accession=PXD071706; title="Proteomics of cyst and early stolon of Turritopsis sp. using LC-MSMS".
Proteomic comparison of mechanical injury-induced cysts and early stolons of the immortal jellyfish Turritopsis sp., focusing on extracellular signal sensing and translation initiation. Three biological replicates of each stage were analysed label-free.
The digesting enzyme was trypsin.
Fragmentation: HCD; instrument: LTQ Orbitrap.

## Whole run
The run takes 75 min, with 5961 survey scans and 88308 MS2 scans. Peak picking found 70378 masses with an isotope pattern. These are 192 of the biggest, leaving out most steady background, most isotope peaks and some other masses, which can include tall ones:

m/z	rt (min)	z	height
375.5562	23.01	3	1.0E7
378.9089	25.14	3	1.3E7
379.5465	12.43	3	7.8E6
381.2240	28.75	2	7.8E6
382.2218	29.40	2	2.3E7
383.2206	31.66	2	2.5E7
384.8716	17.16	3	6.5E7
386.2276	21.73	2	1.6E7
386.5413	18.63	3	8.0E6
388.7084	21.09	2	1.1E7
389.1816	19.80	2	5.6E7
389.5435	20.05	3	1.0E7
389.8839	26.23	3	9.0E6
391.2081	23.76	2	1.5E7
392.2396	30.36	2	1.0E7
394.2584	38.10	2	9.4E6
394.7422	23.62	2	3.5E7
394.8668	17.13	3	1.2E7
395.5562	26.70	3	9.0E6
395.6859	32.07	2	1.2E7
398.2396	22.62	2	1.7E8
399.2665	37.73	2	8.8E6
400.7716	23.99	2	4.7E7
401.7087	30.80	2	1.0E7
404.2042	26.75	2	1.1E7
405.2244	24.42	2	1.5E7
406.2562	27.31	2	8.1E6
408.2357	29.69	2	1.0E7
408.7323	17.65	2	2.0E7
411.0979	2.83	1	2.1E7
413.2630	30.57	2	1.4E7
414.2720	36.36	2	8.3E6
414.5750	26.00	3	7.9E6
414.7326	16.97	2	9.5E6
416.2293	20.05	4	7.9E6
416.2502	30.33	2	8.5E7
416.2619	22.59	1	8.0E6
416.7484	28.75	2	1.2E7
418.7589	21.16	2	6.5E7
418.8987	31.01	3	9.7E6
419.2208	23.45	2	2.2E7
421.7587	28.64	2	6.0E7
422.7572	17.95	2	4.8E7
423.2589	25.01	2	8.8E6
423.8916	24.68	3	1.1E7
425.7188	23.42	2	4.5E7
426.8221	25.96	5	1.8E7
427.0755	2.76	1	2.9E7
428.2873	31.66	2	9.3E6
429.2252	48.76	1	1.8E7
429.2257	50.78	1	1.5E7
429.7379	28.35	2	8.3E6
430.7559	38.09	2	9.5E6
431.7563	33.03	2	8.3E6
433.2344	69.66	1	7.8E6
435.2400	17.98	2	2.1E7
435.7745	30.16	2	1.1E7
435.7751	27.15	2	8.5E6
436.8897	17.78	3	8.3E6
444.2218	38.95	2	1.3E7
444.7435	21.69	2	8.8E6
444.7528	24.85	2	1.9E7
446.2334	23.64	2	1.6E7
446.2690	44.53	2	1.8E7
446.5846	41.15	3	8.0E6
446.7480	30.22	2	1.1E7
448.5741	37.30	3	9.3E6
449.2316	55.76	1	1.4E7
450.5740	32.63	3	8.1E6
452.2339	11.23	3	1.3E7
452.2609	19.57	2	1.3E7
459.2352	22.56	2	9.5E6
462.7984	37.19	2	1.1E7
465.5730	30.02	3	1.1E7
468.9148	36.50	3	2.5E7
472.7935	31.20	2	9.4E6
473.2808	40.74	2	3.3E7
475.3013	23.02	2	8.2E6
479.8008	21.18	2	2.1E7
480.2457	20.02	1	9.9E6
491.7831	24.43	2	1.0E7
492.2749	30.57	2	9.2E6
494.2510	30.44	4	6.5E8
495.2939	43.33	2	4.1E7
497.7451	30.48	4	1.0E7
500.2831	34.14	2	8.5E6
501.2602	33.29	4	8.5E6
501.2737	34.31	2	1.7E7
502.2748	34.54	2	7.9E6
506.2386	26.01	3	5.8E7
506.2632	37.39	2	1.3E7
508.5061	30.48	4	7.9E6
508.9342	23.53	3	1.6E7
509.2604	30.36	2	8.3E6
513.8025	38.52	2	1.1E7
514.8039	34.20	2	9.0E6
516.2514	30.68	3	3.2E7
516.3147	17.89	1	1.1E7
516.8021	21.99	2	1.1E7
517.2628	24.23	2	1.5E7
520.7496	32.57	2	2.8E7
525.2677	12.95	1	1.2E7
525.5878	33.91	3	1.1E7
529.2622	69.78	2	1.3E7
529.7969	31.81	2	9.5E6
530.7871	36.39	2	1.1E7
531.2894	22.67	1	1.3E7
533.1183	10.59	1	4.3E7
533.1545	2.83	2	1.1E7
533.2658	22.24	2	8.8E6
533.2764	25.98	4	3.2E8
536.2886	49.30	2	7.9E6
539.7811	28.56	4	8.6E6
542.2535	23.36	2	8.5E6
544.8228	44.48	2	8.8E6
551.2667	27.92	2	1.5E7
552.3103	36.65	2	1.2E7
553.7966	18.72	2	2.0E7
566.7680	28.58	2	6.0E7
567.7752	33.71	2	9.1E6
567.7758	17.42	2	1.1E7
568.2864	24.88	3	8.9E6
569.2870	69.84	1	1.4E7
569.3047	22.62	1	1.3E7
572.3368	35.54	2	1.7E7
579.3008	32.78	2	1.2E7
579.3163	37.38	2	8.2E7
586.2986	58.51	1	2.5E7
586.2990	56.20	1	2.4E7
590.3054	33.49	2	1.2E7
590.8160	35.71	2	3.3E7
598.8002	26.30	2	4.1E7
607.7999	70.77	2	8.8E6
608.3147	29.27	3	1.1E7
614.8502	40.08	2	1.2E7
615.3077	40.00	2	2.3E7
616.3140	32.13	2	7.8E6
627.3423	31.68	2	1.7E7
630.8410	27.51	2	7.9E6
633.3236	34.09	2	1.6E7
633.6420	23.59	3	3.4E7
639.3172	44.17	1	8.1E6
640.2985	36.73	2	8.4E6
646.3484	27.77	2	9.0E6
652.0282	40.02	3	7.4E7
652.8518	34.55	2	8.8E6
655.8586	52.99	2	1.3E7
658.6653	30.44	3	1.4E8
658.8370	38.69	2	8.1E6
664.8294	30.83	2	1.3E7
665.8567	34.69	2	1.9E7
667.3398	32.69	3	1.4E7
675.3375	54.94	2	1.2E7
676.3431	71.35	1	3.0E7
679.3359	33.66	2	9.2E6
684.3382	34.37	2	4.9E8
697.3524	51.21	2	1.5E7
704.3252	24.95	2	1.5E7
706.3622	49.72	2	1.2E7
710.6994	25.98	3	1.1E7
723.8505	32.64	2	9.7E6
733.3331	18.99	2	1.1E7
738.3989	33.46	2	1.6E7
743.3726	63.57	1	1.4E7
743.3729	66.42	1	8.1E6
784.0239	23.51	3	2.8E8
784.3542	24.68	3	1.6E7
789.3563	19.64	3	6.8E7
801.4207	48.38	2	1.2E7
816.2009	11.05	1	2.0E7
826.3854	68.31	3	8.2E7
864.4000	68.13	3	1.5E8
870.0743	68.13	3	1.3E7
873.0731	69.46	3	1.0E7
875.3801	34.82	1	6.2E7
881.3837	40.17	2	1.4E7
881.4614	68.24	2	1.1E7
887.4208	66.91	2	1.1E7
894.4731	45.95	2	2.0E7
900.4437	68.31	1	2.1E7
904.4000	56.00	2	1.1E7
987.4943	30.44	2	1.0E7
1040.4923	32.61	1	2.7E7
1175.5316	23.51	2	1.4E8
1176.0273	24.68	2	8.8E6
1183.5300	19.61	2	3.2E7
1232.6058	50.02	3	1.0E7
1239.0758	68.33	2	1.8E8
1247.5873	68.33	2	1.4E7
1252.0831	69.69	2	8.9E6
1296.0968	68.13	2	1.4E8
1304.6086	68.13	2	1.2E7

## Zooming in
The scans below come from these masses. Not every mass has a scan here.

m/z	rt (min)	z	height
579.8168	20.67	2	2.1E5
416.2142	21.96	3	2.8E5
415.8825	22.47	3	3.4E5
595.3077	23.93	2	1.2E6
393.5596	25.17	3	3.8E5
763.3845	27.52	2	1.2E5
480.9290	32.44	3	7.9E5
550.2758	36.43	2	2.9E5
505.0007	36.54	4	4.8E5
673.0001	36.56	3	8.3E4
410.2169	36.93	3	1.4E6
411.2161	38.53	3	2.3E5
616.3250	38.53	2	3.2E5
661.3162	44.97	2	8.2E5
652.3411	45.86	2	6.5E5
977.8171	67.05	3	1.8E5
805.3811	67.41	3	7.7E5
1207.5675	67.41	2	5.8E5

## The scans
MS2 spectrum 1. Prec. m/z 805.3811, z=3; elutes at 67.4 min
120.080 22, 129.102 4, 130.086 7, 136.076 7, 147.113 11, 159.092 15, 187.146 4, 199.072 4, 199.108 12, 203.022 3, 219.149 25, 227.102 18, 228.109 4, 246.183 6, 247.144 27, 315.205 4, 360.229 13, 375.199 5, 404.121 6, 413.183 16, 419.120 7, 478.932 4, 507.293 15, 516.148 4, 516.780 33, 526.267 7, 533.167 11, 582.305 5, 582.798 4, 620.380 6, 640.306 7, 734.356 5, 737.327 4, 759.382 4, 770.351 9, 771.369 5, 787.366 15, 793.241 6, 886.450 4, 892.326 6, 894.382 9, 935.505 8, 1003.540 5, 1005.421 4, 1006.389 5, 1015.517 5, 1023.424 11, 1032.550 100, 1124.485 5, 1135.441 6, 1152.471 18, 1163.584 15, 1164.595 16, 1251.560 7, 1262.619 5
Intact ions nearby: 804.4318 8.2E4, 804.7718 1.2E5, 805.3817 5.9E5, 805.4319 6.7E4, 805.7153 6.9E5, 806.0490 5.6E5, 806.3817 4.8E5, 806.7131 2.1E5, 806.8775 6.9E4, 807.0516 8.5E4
Candidate: VFIMENC(+57.02)EEVMPEWLNFVK (almost certain)
Fragment matches:
- y8, 1032.550
- y8^2, 516.780
- b2, 247.144
- a2, 219.149
- imm F, 120.080
- int PE, 227.102
- b9, 1152.471
- y9 iso1, 1164.595
- int PEW, 413.183
- y9, 1163.584
- imm W, 159.092
- y4, 507.293
- b3, 360.229
- int PE-28, 199.108
- b8, 1023.424
- y1, 147.113
- int ENC(+57.02)E, 533.167
- b7, 894.382
- y7, 935.505
- y1-17, 130.086
- int PEWLN, 640.306
- int PEWL, 526.267
- b10, 1251.560
- b9-17, 1135.441
- y5, 620.380
- int ENC(+57.02), 404.121
- y2, 246.183
- b6, 734.356
- y8-17, 1015.517
- b8-17, 1006.389
- y9^2, 582.305
- y1-18, 129.102
- b8-18, 1005.421

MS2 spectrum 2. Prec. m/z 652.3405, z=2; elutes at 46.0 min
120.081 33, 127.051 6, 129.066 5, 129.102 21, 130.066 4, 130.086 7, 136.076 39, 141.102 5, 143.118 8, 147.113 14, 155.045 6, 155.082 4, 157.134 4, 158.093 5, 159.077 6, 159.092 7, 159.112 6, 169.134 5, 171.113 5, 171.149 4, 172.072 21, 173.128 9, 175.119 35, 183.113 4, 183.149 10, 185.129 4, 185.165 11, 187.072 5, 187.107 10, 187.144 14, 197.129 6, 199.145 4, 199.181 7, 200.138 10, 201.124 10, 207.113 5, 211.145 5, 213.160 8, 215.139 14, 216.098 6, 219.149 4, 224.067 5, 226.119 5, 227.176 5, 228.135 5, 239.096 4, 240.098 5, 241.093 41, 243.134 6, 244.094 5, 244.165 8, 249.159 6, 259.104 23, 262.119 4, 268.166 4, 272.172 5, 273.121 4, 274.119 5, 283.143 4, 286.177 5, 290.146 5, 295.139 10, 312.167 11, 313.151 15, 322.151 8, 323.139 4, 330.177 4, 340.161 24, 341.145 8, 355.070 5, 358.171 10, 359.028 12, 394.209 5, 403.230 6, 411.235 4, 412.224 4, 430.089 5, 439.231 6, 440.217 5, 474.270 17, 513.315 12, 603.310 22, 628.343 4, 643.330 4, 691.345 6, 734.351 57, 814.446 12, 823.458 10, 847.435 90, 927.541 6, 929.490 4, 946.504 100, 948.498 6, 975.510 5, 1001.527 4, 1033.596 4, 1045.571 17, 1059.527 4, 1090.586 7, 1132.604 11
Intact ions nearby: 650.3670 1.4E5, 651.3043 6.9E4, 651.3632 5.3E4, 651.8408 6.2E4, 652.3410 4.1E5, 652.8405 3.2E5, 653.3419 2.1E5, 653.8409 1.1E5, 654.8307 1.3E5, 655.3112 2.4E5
Candidate: GNSVVLMEALDR (almost certain)
Fragment matches:
- y8, 946.504
- y7, 847.435
- y6, 734.351
- b3-18, 241.093
- y1, 175.119
- b4-18, 340.161
- b3, 259.104
- y5, 603.310
- b2, 172.072
- y4, 474.270
- y9, 1045.571
- y10, 1132.604
- int VL-28, 185.165
- b4, 358.171
- int SV, 187.107
- b4-17, 341.145
- int VL, 213.160
- int SV-28, 159.112
- b2-17, 155.045
- b5-18, 439.231
- y3, 403.230
- b5-17, 440.217
- y2, 290.146
- int SVV, 286.177
- y1-17, 158.093
- parent-18^2, 643.330
- int SVV-18, 268.166
- a4, 330.177
- int AL, 185.129
- int AL-28, 157.134
- int VV, 199.145
- int VV-28, 171.149
- y2-17, 273.121

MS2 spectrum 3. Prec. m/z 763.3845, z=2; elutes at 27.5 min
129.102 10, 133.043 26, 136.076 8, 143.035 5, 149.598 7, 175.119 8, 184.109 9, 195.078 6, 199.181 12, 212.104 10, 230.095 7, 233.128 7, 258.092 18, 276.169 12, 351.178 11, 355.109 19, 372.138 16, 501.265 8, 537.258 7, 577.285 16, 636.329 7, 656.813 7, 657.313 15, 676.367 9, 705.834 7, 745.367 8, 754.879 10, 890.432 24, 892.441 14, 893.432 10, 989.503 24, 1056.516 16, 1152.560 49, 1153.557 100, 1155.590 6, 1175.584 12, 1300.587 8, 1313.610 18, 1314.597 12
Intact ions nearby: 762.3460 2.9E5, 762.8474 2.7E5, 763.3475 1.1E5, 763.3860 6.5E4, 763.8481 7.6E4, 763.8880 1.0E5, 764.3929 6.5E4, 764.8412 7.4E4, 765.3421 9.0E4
Candidate: VNHWVGQGASLSDR (highly likely)
Fragment matches:
- y10, 989.503
- y9, 890.432
- y11, 1175.584
- b3, 351.178
- parent-17^2, 754.879
- y1, 175.119
- b5, 636.329
- b4, 537.258

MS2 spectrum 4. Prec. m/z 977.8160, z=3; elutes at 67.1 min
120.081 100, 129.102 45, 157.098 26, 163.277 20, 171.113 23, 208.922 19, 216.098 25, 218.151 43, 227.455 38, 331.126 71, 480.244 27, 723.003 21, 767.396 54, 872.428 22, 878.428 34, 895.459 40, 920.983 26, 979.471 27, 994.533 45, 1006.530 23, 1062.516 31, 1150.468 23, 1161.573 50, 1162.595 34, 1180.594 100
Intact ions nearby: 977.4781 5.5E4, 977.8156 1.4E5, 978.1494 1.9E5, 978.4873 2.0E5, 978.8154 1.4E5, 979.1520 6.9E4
Candidate: GVLGYTEDQVVSQDFIGEVQTSVFDAK (highly likely)
Fragment matches:
- imm F, 120.081
- y11, 1180.594
- int SQD, 331.126
- y7, 767.396
- b11, 1161.573
- y9, 994.533
- a2, 129.102
- y2, 218.151
- y8, 895.459
- y11-18, 1162.595
- y8-17, 878.428
- b10, 1062.516
- y4, 480.244
- b2, 157.098
- int SQ, 216.098
- int LG, 171.113

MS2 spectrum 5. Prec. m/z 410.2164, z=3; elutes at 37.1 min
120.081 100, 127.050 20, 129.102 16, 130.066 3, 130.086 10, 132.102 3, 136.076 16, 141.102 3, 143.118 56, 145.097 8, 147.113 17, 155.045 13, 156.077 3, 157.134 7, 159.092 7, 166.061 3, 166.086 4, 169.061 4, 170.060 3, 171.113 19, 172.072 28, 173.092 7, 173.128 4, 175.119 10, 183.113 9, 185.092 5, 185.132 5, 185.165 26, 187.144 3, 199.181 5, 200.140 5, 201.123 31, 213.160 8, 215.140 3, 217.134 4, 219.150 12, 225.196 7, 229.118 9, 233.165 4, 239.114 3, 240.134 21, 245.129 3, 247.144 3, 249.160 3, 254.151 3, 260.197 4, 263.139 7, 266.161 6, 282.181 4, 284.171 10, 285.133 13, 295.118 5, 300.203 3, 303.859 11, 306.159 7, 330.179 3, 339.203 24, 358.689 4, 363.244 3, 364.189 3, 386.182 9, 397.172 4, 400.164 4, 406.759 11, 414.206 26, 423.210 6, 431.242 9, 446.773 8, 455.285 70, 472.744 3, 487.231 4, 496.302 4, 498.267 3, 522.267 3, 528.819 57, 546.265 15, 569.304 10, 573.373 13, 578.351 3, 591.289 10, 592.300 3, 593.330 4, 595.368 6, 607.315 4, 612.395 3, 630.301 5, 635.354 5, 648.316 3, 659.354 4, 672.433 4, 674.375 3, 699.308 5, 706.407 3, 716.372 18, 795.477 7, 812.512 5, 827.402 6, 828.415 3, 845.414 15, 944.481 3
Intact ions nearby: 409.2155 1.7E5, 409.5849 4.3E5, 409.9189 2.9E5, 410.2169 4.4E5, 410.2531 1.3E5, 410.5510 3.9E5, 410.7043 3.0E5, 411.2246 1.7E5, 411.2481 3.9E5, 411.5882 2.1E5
Candidate: GNLVEGLDFHK (almost certain)
Fragment matches:
- imm F, 120.081
- b2, 172.072
- y6, 716.372
- y1, 147.113
- y1-18, 129.102
- y7, 845.414
- y4, 546.265
- b2-17, 155.045
- y2, 284.171
- y1-17, 130.086
- y3, 431.242
- y2-18, 266.161
- y7-18, 827.402
- y7^2, 423.210
- y6^2, 358.689
- int DFH, 400.164
- y5, 659.354
- y8^2, 472.744
- y5^2, 330.179
- y8, 944.481

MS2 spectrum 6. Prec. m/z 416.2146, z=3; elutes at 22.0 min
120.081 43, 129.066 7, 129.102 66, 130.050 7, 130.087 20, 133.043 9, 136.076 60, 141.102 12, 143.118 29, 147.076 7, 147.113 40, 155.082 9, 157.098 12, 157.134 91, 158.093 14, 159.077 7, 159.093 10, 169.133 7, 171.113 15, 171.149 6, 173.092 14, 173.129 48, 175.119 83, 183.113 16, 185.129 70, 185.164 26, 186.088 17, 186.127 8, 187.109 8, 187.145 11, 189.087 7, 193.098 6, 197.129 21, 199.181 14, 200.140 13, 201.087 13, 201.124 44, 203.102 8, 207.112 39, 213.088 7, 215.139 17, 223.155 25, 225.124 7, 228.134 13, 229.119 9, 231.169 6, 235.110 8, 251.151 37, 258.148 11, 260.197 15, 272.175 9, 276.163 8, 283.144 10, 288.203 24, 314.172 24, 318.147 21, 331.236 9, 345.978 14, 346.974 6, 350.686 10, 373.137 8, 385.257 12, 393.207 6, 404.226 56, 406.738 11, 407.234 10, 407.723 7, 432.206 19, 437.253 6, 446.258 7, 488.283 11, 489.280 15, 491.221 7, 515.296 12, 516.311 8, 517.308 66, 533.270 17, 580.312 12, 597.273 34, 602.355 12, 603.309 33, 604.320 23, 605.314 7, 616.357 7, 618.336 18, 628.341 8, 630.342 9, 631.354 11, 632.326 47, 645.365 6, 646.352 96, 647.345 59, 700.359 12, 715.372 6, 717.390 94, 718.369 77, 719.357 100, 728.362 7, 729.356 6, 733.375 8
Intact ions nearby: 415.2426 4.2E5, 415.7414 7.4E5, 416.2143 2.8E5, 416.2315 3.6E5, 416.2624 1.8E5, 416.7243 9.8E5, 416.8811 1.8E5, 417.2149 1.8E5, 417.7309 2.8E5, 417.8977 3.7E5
Candidate: EGVDKAEADALK selected as M+1 (almost certain)
Fragment matches:
- y6, 646.352
- y7, 717.390
- y1-18, 129.102
- y5, 517.308
- y1, 147.113
- y1-17, 130.087
- y2, 260.197
- y7-17, 700.359
- a3, 258.148
- y7-17^2, 350.686
- y3, 331.236
- y6-18, 628.341
- a2, 159.077
- y4, 446.258
- b7, 729.356

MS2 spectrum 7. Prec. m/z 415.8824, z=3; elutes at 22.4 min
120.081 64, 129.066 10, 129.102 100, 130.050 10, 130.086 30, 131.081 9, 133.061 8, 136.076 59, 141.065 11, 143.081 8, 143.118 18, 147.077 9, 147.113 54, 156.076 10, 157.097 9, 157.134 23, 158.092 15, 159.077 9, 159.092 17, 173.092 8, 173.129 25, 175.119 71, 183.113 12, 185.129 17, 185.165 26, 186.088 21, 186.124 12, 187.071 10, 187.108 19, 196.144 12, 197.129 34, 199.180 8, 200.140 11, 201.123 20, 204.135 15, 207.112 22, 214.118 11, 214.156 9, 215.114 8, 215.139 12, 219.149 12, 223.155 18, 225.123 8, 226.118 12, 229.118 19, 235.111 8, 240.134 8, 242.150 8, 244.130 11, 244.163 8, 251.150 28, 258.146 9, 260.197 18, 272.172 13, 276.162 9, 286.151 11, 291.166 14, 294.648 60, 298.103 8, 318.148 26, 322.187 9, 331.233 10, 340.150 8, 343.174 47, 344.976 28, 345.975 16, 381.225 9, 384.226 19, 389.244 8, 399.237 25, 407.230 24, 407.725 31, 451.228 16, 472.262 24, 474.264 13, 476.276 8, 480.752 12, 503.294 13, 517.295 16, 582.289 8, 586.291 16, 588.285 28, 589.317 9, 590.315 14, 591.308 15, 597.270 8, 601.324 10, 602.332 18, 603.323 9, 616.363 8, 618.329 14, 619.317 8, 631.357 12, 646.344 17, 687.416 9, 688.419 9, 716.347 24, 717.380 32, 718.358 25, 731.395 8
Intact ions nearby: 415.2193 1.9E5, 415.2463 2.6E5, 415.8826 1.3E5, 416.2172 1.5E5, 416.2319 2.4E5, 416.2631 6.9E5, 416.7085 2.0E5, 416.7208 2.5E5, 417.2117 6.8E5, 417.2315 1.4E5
Candidate: EGVDKAEADALK (highly likely)
Fragment matches:
- y1-18, 129.102
- y1, 147.113
- y7, 717.380
- y1-17, 130.086
- y2, 260.197
- y6, 646.344
- y5, 517.295
- y9^2, 480.752
- b2, 187.071
- y3, 331.233
- a3, 258.146
- a2, 159.077
- b6-18, 582.289

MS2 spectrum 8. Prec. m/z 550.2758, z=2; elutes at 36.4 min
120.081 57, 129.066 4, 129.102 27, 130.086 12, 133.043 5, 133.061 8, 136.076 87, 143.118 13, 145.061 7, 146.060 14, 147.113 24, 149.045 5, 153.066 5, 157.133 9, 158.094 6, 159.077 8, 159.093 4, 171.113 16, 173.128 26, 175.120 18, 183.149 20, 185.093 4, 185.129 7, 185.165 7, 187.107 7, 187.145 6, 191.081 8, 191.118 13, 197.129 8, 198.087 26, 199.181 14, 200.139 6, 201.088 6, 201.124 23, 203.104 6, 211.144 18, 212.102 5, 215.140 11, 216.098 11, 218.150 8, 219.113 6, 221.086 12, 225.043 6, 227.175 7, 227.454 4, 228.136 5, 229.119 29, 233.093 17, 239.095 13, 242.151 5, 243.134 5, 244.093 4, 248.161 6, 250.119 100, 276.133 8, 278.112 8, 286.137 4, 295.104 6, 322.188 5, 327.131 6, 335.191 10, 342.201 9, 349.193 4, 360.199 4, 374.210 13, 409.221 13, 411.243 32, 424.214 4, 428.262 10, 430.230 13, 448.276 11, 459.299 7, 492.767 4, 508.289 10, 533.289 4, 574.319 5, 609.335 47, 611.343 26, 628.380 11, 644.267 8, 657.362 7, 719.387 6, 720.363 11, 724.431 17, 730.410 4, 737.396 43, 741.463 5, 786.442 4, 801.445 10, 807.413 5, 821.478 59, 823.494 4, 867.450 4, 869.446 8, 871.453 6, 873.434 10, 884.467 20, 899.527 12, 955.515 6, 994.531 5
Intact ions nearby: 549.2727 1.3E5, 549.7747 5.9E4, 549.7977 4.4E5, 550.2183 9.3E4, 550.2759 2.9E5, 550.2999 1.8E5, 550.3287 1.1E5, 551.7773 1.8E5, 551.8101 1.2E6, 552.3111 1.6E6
Candidate: GSAFQTVSFR (highly likely)
Fragment matches:
- imm F, 120.081
- y5, 609.335
- y6, 737.396
- b3-18, 198.087
- y7, 884.467
- y1, 175.120
- y3, 409.221
- b3, 216.098
- y6-17, 720.363
- y4, 508.289
- b2, 145.061
- y8, 955.515
- y6-18, 719.387
- y1-17, 158.094
- y2, 322.188
- y6-18^2, 360.199
- y7-17, 867.450

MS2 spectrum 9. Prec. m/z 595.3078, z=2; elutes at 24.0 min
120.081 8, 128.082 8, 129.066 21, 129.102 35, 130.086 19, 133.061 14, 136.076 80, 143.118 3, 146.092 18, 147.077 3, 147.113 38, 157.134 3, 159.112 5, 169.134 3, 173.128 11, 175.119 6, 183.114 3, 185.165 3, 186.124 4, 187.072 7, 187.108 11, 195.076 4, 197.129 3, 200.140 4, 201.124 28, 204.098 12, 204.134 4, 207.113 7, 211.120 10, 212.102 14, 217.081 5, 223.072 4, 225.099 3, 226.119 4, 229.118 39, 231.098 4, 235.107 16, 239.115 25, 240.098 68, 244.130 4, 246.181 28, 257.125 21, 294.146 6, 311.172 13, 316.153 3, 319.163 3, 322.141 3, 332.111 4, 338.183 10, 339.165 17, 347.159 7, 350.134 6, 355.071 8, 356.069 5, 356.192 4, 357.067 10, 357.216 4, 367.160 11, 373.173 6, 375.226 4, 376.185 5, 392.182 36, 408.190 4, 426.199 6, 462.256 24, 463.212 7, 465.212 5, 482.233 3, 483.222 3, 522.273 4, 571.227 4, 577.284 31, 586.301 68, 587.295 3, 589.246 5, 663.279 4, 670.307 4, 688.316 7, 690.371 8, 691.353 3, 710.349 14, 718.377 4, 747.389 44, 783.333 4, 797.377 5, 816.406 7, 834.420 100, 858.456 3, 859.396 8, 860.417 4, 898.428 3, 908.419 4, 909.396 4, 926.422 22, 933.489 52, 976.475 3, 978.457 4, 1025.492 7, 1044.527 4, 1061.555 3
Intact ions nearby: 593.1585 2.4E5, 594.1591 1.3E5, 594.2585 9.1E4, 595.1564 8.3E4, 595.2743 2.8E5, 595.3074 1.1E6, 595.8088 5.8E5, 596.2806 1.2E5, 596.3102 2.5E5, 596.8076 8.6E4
Candidate: QQVSGIDSEVK (almost certain)
Fragment matches:
- y8, 834.420
- b2-17, 240.098
- parent-18^2, 586.301
- y9, 933.489
- y7, 747.389
- int ID, 229.118
- y1, 147.113
- y1-18, 129.102
- y5, 577.284
- int ID-28, 201.124
- y2, 246.181
- b2-18, 239.115
- y4, 462.256
- b9-18, 926.422
- b2, 257.125
- y1-17, 130.086
- b3-17, 339.165
- b7-18, 710.349
- int VS, 187.108
- b3-18, 338.183
- y6, 690.371
- y8-18, 816.406
- b10-18, 1025.492
- b4-17, 426.199
- int SGID, 373.173
- int VS-28, 159.112
- int SE, 217.081
- b8-18, 797.377
- int VSG-18, 226.119
- b3, 356.192
- y3-18, 357.216
- int VSG, 244.130
- int DSE, 332.111
- y10-17, 1044.527
- y10-18^2, 522.273
- y3, 375.226
- y10, 1061.555
- int IDS, 316.153
- b5-17, 483.222
- b5-18, 482.233

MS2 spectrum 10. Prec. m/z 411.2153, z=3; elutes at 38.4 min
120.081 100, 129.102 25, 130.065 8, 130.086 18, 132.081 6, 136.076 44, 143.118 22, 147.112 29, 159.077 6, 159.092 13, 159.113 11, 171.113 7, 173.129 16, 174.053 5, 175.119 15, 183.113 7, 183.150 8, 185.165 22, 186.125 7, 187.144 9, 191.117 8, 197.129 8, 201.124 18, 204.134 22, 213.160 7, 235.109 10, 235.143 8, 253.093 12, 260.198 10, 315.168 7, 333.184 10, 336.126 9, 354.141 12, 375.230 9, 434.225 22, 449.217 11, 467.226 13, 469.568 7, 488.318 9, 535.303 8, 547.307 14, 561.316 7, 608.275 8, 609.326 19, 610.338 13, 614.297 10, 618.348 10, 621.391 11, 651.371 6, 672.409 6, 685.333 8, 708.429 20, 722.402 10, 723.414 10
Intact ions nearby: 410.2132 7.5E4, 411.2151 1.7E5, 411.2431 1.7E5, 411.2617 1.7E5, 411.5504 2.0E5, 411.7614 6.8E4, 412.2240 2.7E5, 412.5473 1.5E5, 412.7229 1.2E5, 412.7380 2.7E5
Candidate: DHTLFALTEGK (almost certain)
Fragment matches:
- imm F, 120.081
- y1, 147.112
- y1-18, 129.102
- y4, 434.225
- y2, 204.134
- y1-17, 130.086
- y5, 547.307
- b4, 467.226
- b2, 253.093
- b3, 354.141
- b4-18, 449.217
- b5, 614.297
- y6, 618.348
- b3-18, 336.126
- b6, 685.333
- y2-18, 186.125
- y3-18, 315.168

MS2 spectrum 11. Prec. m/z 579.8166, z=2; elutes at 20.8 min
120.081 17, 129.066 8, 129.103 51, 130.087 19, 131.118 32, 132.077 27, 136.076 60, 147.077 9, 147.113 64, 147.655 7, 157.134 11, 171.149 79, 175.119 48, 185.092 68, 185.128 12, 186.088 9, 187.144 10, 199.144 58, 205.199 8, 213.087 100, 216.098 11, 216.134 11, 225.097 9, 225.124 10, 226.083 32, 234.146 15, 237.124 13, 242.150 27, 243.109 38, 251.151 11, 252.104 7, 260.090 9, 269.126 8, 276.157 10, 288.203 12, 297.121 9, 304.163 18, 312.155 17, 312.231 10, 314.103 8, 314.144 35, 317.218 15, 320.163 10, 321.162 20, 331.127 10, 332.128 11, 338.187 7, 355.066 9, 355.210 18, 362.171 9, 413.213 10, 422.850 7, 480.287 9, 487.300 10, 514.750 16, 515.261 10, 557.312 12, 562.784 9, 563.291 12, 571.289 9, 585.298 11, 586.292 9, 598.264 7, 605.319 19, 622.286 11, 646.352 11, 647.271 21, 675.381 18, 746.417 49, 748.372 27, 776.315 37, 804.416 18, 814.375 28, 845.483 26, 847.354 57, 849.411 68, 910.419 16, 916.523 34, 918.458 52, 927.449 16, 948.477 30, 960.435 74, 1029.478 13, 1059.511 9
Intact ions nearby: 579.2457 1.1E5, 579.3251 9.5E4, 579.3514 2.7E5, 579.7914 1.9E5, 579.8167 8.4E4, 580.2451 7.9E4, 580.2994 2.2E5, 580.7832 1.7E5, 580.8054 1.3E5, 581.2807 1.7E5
Candidate: NQAVASTAIQR (almost certain)
Fragment matches:
- y7, 746.417
- y1, 175.119
- b2, 243.109
- b3, 314.144
- y9, 916.523
- b2-17, 226.083
- y8, 845.483
- y6, 675.381
- b4, 413.213
- y4, 487.300
- b2-18, 225.097
- b3-17, 297.121
- b6, 571.289

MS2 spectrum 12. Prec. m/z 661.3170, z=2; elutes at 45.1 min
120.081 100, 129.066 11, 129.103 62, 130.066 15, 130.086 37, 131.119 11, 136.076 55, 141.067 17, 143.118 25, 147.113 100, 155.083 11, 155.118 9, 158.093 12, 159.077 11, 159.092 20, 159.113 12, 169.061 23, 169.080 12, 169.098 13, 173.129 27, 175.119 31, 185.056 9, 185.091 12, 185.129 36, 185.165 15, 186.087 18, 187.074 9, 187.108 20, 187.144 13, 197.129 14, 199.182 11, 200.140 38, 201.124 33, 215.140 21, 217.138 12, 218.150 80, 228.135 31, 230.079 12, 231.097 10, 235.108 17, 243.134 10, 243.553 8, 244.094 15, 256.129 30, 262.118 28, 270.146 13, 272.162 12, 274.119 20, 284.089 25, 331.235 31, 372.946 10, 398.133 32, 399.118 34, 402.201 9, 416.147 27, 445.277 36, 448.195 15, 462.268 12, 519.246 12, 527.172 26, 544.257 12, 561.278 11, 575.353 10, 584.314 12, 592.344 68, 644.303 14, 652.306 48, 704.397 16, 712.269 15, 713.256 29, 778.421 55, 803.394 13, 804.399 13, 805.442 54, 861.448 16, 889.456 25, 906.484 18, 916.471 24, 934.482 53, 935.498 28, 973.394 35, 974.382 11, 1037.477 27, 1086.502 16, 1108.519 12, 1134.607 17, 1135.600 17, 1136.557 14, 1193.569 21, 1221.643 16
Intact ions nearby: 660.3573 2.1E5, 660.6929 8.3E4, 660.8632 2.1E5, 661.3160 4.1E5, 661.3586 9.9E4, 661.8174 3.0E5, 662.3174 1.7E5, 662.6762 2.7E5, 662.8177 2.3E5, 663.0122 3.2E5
Candidate: QGDDQWFNIAK (almost certain)
Fragment matches:
- imm F, 120.081
- y1, 147.113
- y2, 218.150
- y5, 592.344
- y1-18, 129.103
- y6, 778.421
- parent-18^2, 652.306
- y2-18, 200.140
- y1-17, 130.086
- y4, 445.277
- int IA, 185.129
- b8-18, 973.394
- b4-17, 399.118
- y2-17, 201.124
- b4-18, 398.133
- int NI, 228.135
- y3, 331.235
- b6-17, 713.256
- int FN, 262.118
- b4, 416.147
- b5-17, 527.172
- y7-17, 889.456
- b3-17, 284.089
- b2-17, 169.061
- y10, 1193.569
- imm W, 159.092
- b2, 186.087
- y7, 906.484
- int WFN, 448.195
- int DQ, 244.094
- b6-18, 712.269
- a2, 158.093

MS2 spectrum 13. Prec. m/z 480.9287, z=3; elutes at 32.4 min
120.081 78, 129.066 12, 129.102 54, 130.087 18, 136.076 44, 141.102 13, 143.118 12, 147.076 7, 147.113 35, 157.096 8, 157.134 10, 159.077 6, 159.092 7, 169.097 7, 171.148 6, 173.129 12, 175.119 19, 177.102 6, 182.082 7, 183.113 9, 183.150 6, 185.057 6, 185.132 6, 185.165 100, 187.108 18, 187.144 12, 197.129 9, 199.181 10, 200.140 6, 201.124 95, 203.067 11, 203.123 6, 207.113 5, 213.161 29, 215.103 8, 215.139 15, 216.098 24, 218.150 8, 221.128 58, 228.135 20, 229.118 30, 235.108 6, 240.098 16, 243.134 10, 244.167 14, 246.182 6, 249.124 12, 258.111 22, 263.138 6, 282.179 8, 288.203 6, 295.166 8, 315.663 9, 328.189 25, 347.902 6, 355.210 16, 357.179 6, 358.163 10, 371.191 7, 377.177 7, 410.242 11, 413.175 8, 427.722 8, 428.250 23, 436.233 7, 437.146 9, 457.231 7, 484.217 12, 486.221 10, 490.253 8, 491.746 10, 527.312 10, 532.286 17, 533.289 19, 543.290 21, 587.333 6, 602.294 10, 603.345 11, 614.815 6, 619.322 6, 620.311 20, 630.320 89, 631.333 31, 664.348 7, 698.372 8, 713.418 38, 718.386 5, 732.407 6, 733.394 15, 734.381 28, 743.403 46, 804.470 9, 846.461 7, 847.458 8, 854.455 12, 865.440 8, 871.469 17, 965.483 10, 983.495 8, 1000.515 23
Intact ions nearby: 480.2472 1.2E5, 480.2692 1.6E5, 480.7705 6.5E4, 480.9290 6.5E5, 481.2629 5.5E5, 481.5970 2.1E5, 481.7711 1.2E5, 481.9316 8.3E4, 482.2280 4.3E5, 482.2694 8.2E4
Candidate: LVDIEQISSTHAK (almost certain)
Fragment matches:
- a2, 185.165
- y2-17, 201.124
- y6, 630.320
- y1-18, 129.102
- y7, 743.403
- y1, 147.113
- b2, 213.161
- b3, 328.189
- y9, 1000.515
- y5, 543.290
- y1-17, 130.087
- y8, 871.469
- y3, 355.210
- int DIE, 358.163
- y9-18^2, 491.746
- int DIEQ, 486.221
- y6^2, 315.663
- b6, 698.372
- y9-17, 983.495
- y2, 218.150
- y8-17^2, 427.722
- y12^2, 664.348
- y8^2, 436.233
- int IEQ, 371.191
- int VDIE, 457.231
- y5-18^2, 263.138
- y11^2, 614.815
- y2-18, 200.140

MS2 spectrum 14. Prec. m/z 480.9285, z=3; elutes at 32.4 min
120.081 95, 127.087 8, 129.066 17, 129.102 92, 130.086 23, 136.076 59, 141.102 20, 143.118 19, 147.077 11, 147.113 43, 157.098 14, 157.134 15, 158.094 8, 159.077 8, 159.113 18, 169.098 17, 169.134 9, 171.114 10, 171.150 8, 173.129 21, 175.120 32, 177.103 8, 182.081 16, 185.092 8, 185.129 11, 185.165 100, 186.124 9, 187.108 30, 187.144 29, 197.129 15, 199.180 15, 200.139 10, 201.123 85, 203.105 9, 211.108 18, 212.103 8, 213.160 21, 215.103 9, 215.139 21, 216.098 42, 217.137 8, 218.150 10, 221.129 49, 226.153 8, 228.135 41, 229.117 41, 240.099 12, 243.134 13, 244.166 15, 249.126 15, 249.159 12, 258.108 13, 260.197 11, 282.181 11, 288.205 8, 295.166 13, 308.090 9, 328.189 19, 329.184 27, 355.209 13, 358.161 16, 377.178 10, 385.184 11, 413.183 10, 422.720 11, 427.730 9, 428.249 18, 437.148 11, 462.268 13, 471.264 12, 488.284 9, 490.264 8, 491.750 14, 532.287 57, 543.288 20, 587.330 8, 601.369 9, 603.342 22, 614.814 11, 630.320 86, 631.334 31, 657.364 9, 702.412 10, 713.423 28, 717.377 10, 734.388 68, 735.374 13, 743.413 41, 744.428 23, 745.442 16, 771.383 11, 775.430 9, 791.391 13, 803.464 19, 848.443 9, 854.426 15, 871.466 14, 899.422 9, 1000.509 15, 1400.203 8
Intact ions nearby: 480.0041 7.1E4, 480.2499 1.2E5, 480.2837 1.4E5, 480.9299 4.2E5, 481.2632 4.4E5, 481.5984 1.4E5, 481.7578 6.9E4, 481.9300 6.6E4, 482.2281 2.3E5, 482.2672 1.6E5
The same precursor as scan 13 and at about the same time. Recurring here: scan 13's y2, y3, y5, y6, y7, y8, y9 and y11^2.
Candidate: LVDIEQISSTHAK (almost certain)
Fragment matches:
- a2, 185.165
- y1-18, 129.102
- y6, 630.320
- y2-17, 201.123
- y1, 147.113
- y7, 743.413
- int QIS, 329.184
- y1-17, 130.086
- b2, 213.160
- y5, 543.288
- b3, 328.189
- int DIE, 358.161
- y9, 1000.509
- y8, 871.466
- y9-18^2, 491.750
- y3, 355.209
- y11^2, 614.814
- y2-18, 200.139
- y2, 218.150

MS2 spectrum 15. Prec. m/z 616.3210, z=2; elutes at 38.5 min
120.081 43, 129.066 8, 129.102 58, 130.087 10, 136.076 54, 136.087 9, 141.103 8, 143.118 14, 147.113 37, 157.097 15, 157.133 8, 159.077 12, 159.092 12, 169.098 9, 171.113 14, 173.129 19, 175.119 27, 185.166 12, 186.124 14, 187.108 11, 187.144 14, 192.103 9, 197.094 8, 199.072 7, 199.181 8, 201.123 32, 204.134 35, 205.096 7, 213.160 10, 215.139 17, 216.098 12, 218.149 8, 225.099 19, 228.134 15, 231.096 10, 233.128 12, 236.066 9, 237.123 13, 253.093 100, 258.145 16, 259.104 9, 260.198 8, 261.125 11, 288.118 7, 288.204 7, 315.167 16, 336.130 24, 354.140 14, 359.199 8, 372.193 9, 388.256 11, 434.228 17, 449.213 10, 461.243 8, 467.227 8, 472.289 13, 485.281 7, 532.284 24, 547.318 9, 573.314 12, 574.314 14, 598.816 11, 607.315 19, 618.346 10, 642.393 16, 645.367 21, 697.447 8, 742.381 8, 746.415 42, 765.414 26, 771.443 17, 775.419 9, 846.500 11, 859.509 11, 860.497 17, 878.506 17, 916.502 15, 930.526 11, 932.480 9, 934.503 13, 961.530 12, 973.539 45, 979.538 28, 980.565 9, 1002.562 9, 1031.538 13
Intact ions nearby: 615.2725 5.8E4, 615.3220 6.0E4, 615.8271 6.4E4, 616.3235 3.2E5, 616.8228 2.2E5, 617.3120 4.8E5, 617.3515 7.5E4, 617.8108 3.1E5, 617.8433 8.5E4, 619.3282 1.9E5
Same neutral mass as scan 10, in a different charge state and at about the same time. The peaks in common include scan 10's b2, b3, b4, y1, y2, y4 and y6.
Candidate: DHTLFALTEGK (almost certain)
Fragment matches:
- b2, 253.093
- y1-18, 129.102
- imm F, 120.081
- y1, 147.113
- y2, 204.134
- y9, 979.538
- y7, 765.414
- b3-18, 336.130
- a2, 225.099
- parent-18^2, 607.315
- y8-18, 860.497
- y8, 878.506
- y4, 434.228
- y3-18, 315.167
- y2-18, 186.124
- b3, 354.140
- y9-18, 961.530
- y2-17, 187.108
- y1-17, 130.087
- y6, 618.346
- b4-18, 449.213
- b4, 467.227
- int TEG, 288.118

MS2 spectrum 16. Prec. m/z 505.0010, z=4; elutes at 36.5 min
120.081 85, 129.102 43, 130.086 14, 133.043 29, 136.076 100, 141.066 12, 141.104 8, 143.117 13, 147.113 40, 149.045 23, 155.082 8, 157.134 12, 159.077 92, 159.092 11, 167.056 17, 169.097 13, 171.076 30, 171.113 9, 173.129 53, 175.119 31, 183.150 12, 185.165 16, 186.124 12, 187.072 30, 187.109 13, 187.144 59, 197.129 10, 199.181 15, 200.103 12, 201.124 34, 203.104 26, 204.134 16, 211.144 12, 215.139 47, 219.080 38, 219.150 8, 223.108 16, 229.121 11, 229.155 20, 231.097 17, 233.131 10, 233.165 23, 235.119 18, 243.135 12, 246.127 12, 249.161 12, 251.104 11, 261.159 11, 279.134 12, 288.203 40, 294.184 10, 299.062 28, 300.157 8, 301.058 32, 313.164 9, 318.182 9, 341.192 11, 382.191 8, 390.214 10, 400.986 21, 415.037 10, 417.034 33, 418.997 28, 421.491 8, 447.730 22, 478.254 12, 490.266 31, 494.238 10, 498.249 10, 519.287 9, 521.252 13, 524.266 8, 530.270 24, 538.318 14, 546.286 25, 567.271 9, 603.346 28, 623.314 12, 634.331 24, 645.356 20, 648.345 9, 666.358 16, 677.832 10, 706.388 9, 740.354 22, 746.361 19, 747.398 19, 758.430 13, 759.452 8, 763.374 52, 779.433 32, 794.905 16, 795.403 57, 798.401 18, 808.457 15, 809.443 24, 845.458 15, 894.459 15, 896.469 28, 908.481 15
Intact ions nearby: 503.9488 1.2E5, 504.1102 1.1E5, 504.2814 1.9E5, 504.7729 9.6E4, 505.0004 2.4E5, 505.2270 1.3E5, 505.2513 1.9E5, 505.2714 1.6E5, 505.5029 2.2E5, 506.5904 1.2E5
Candidate: DALEPHISAETLDFHHGK (almost certain)
Fragment matches:
- a2, 159.077
- imm F, 120.081
- y1-18, 129.102
- y1, 147.113
- b2, 187.072
- y14^3, 530.270
- y6, 740.354
- y13^2, 746.361
- y14^2, 794.905
- y2, 204.134
- y1-17, 130.086
- y2-17, 187.109
- y4, 478.254
- y2-18, 186.124
- y3, 341.192
- y12^2, 677.832
- y5^2, 313.164
- b3, 300.157

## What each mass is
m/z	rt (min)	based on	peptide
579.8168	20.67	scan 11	NQAVASTAIQR
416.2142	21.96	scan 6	EGVDKAEADALK selected as M+1
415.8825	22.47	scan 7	EGVDKAEADALK
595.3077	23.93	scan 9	QQVSGIDSEVK
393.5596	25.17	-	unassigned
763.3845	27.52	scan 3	VNHWVGQGASLSDR
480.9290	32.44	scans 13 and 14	LVDIEQISSTHAK
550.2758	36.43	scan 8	GSAFQTVSFR
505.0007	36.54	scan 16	DALEPHISAETLDFHHGK
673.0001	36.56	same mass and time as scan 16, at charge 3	DALEPHISAETLDFHHGK
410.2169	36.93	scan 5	GNLVEGLDFHK
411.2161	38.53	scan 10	DHTLFALTEGK
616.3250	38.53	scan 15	DHTLFALTEGK
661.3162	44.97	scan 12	QGDDQWFNIAK
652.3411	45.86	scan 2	GNSVVLMEALDR
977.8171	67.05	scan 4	GVLGYTEDQVVSQDFIGEVQTSVFDAK
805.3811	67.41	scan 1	VFIMENC(+57.02)EEVMPEWLNFVK
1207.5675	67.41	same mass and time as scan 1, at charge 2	VFIMENC(+57.02)EEVMPEWLNFVK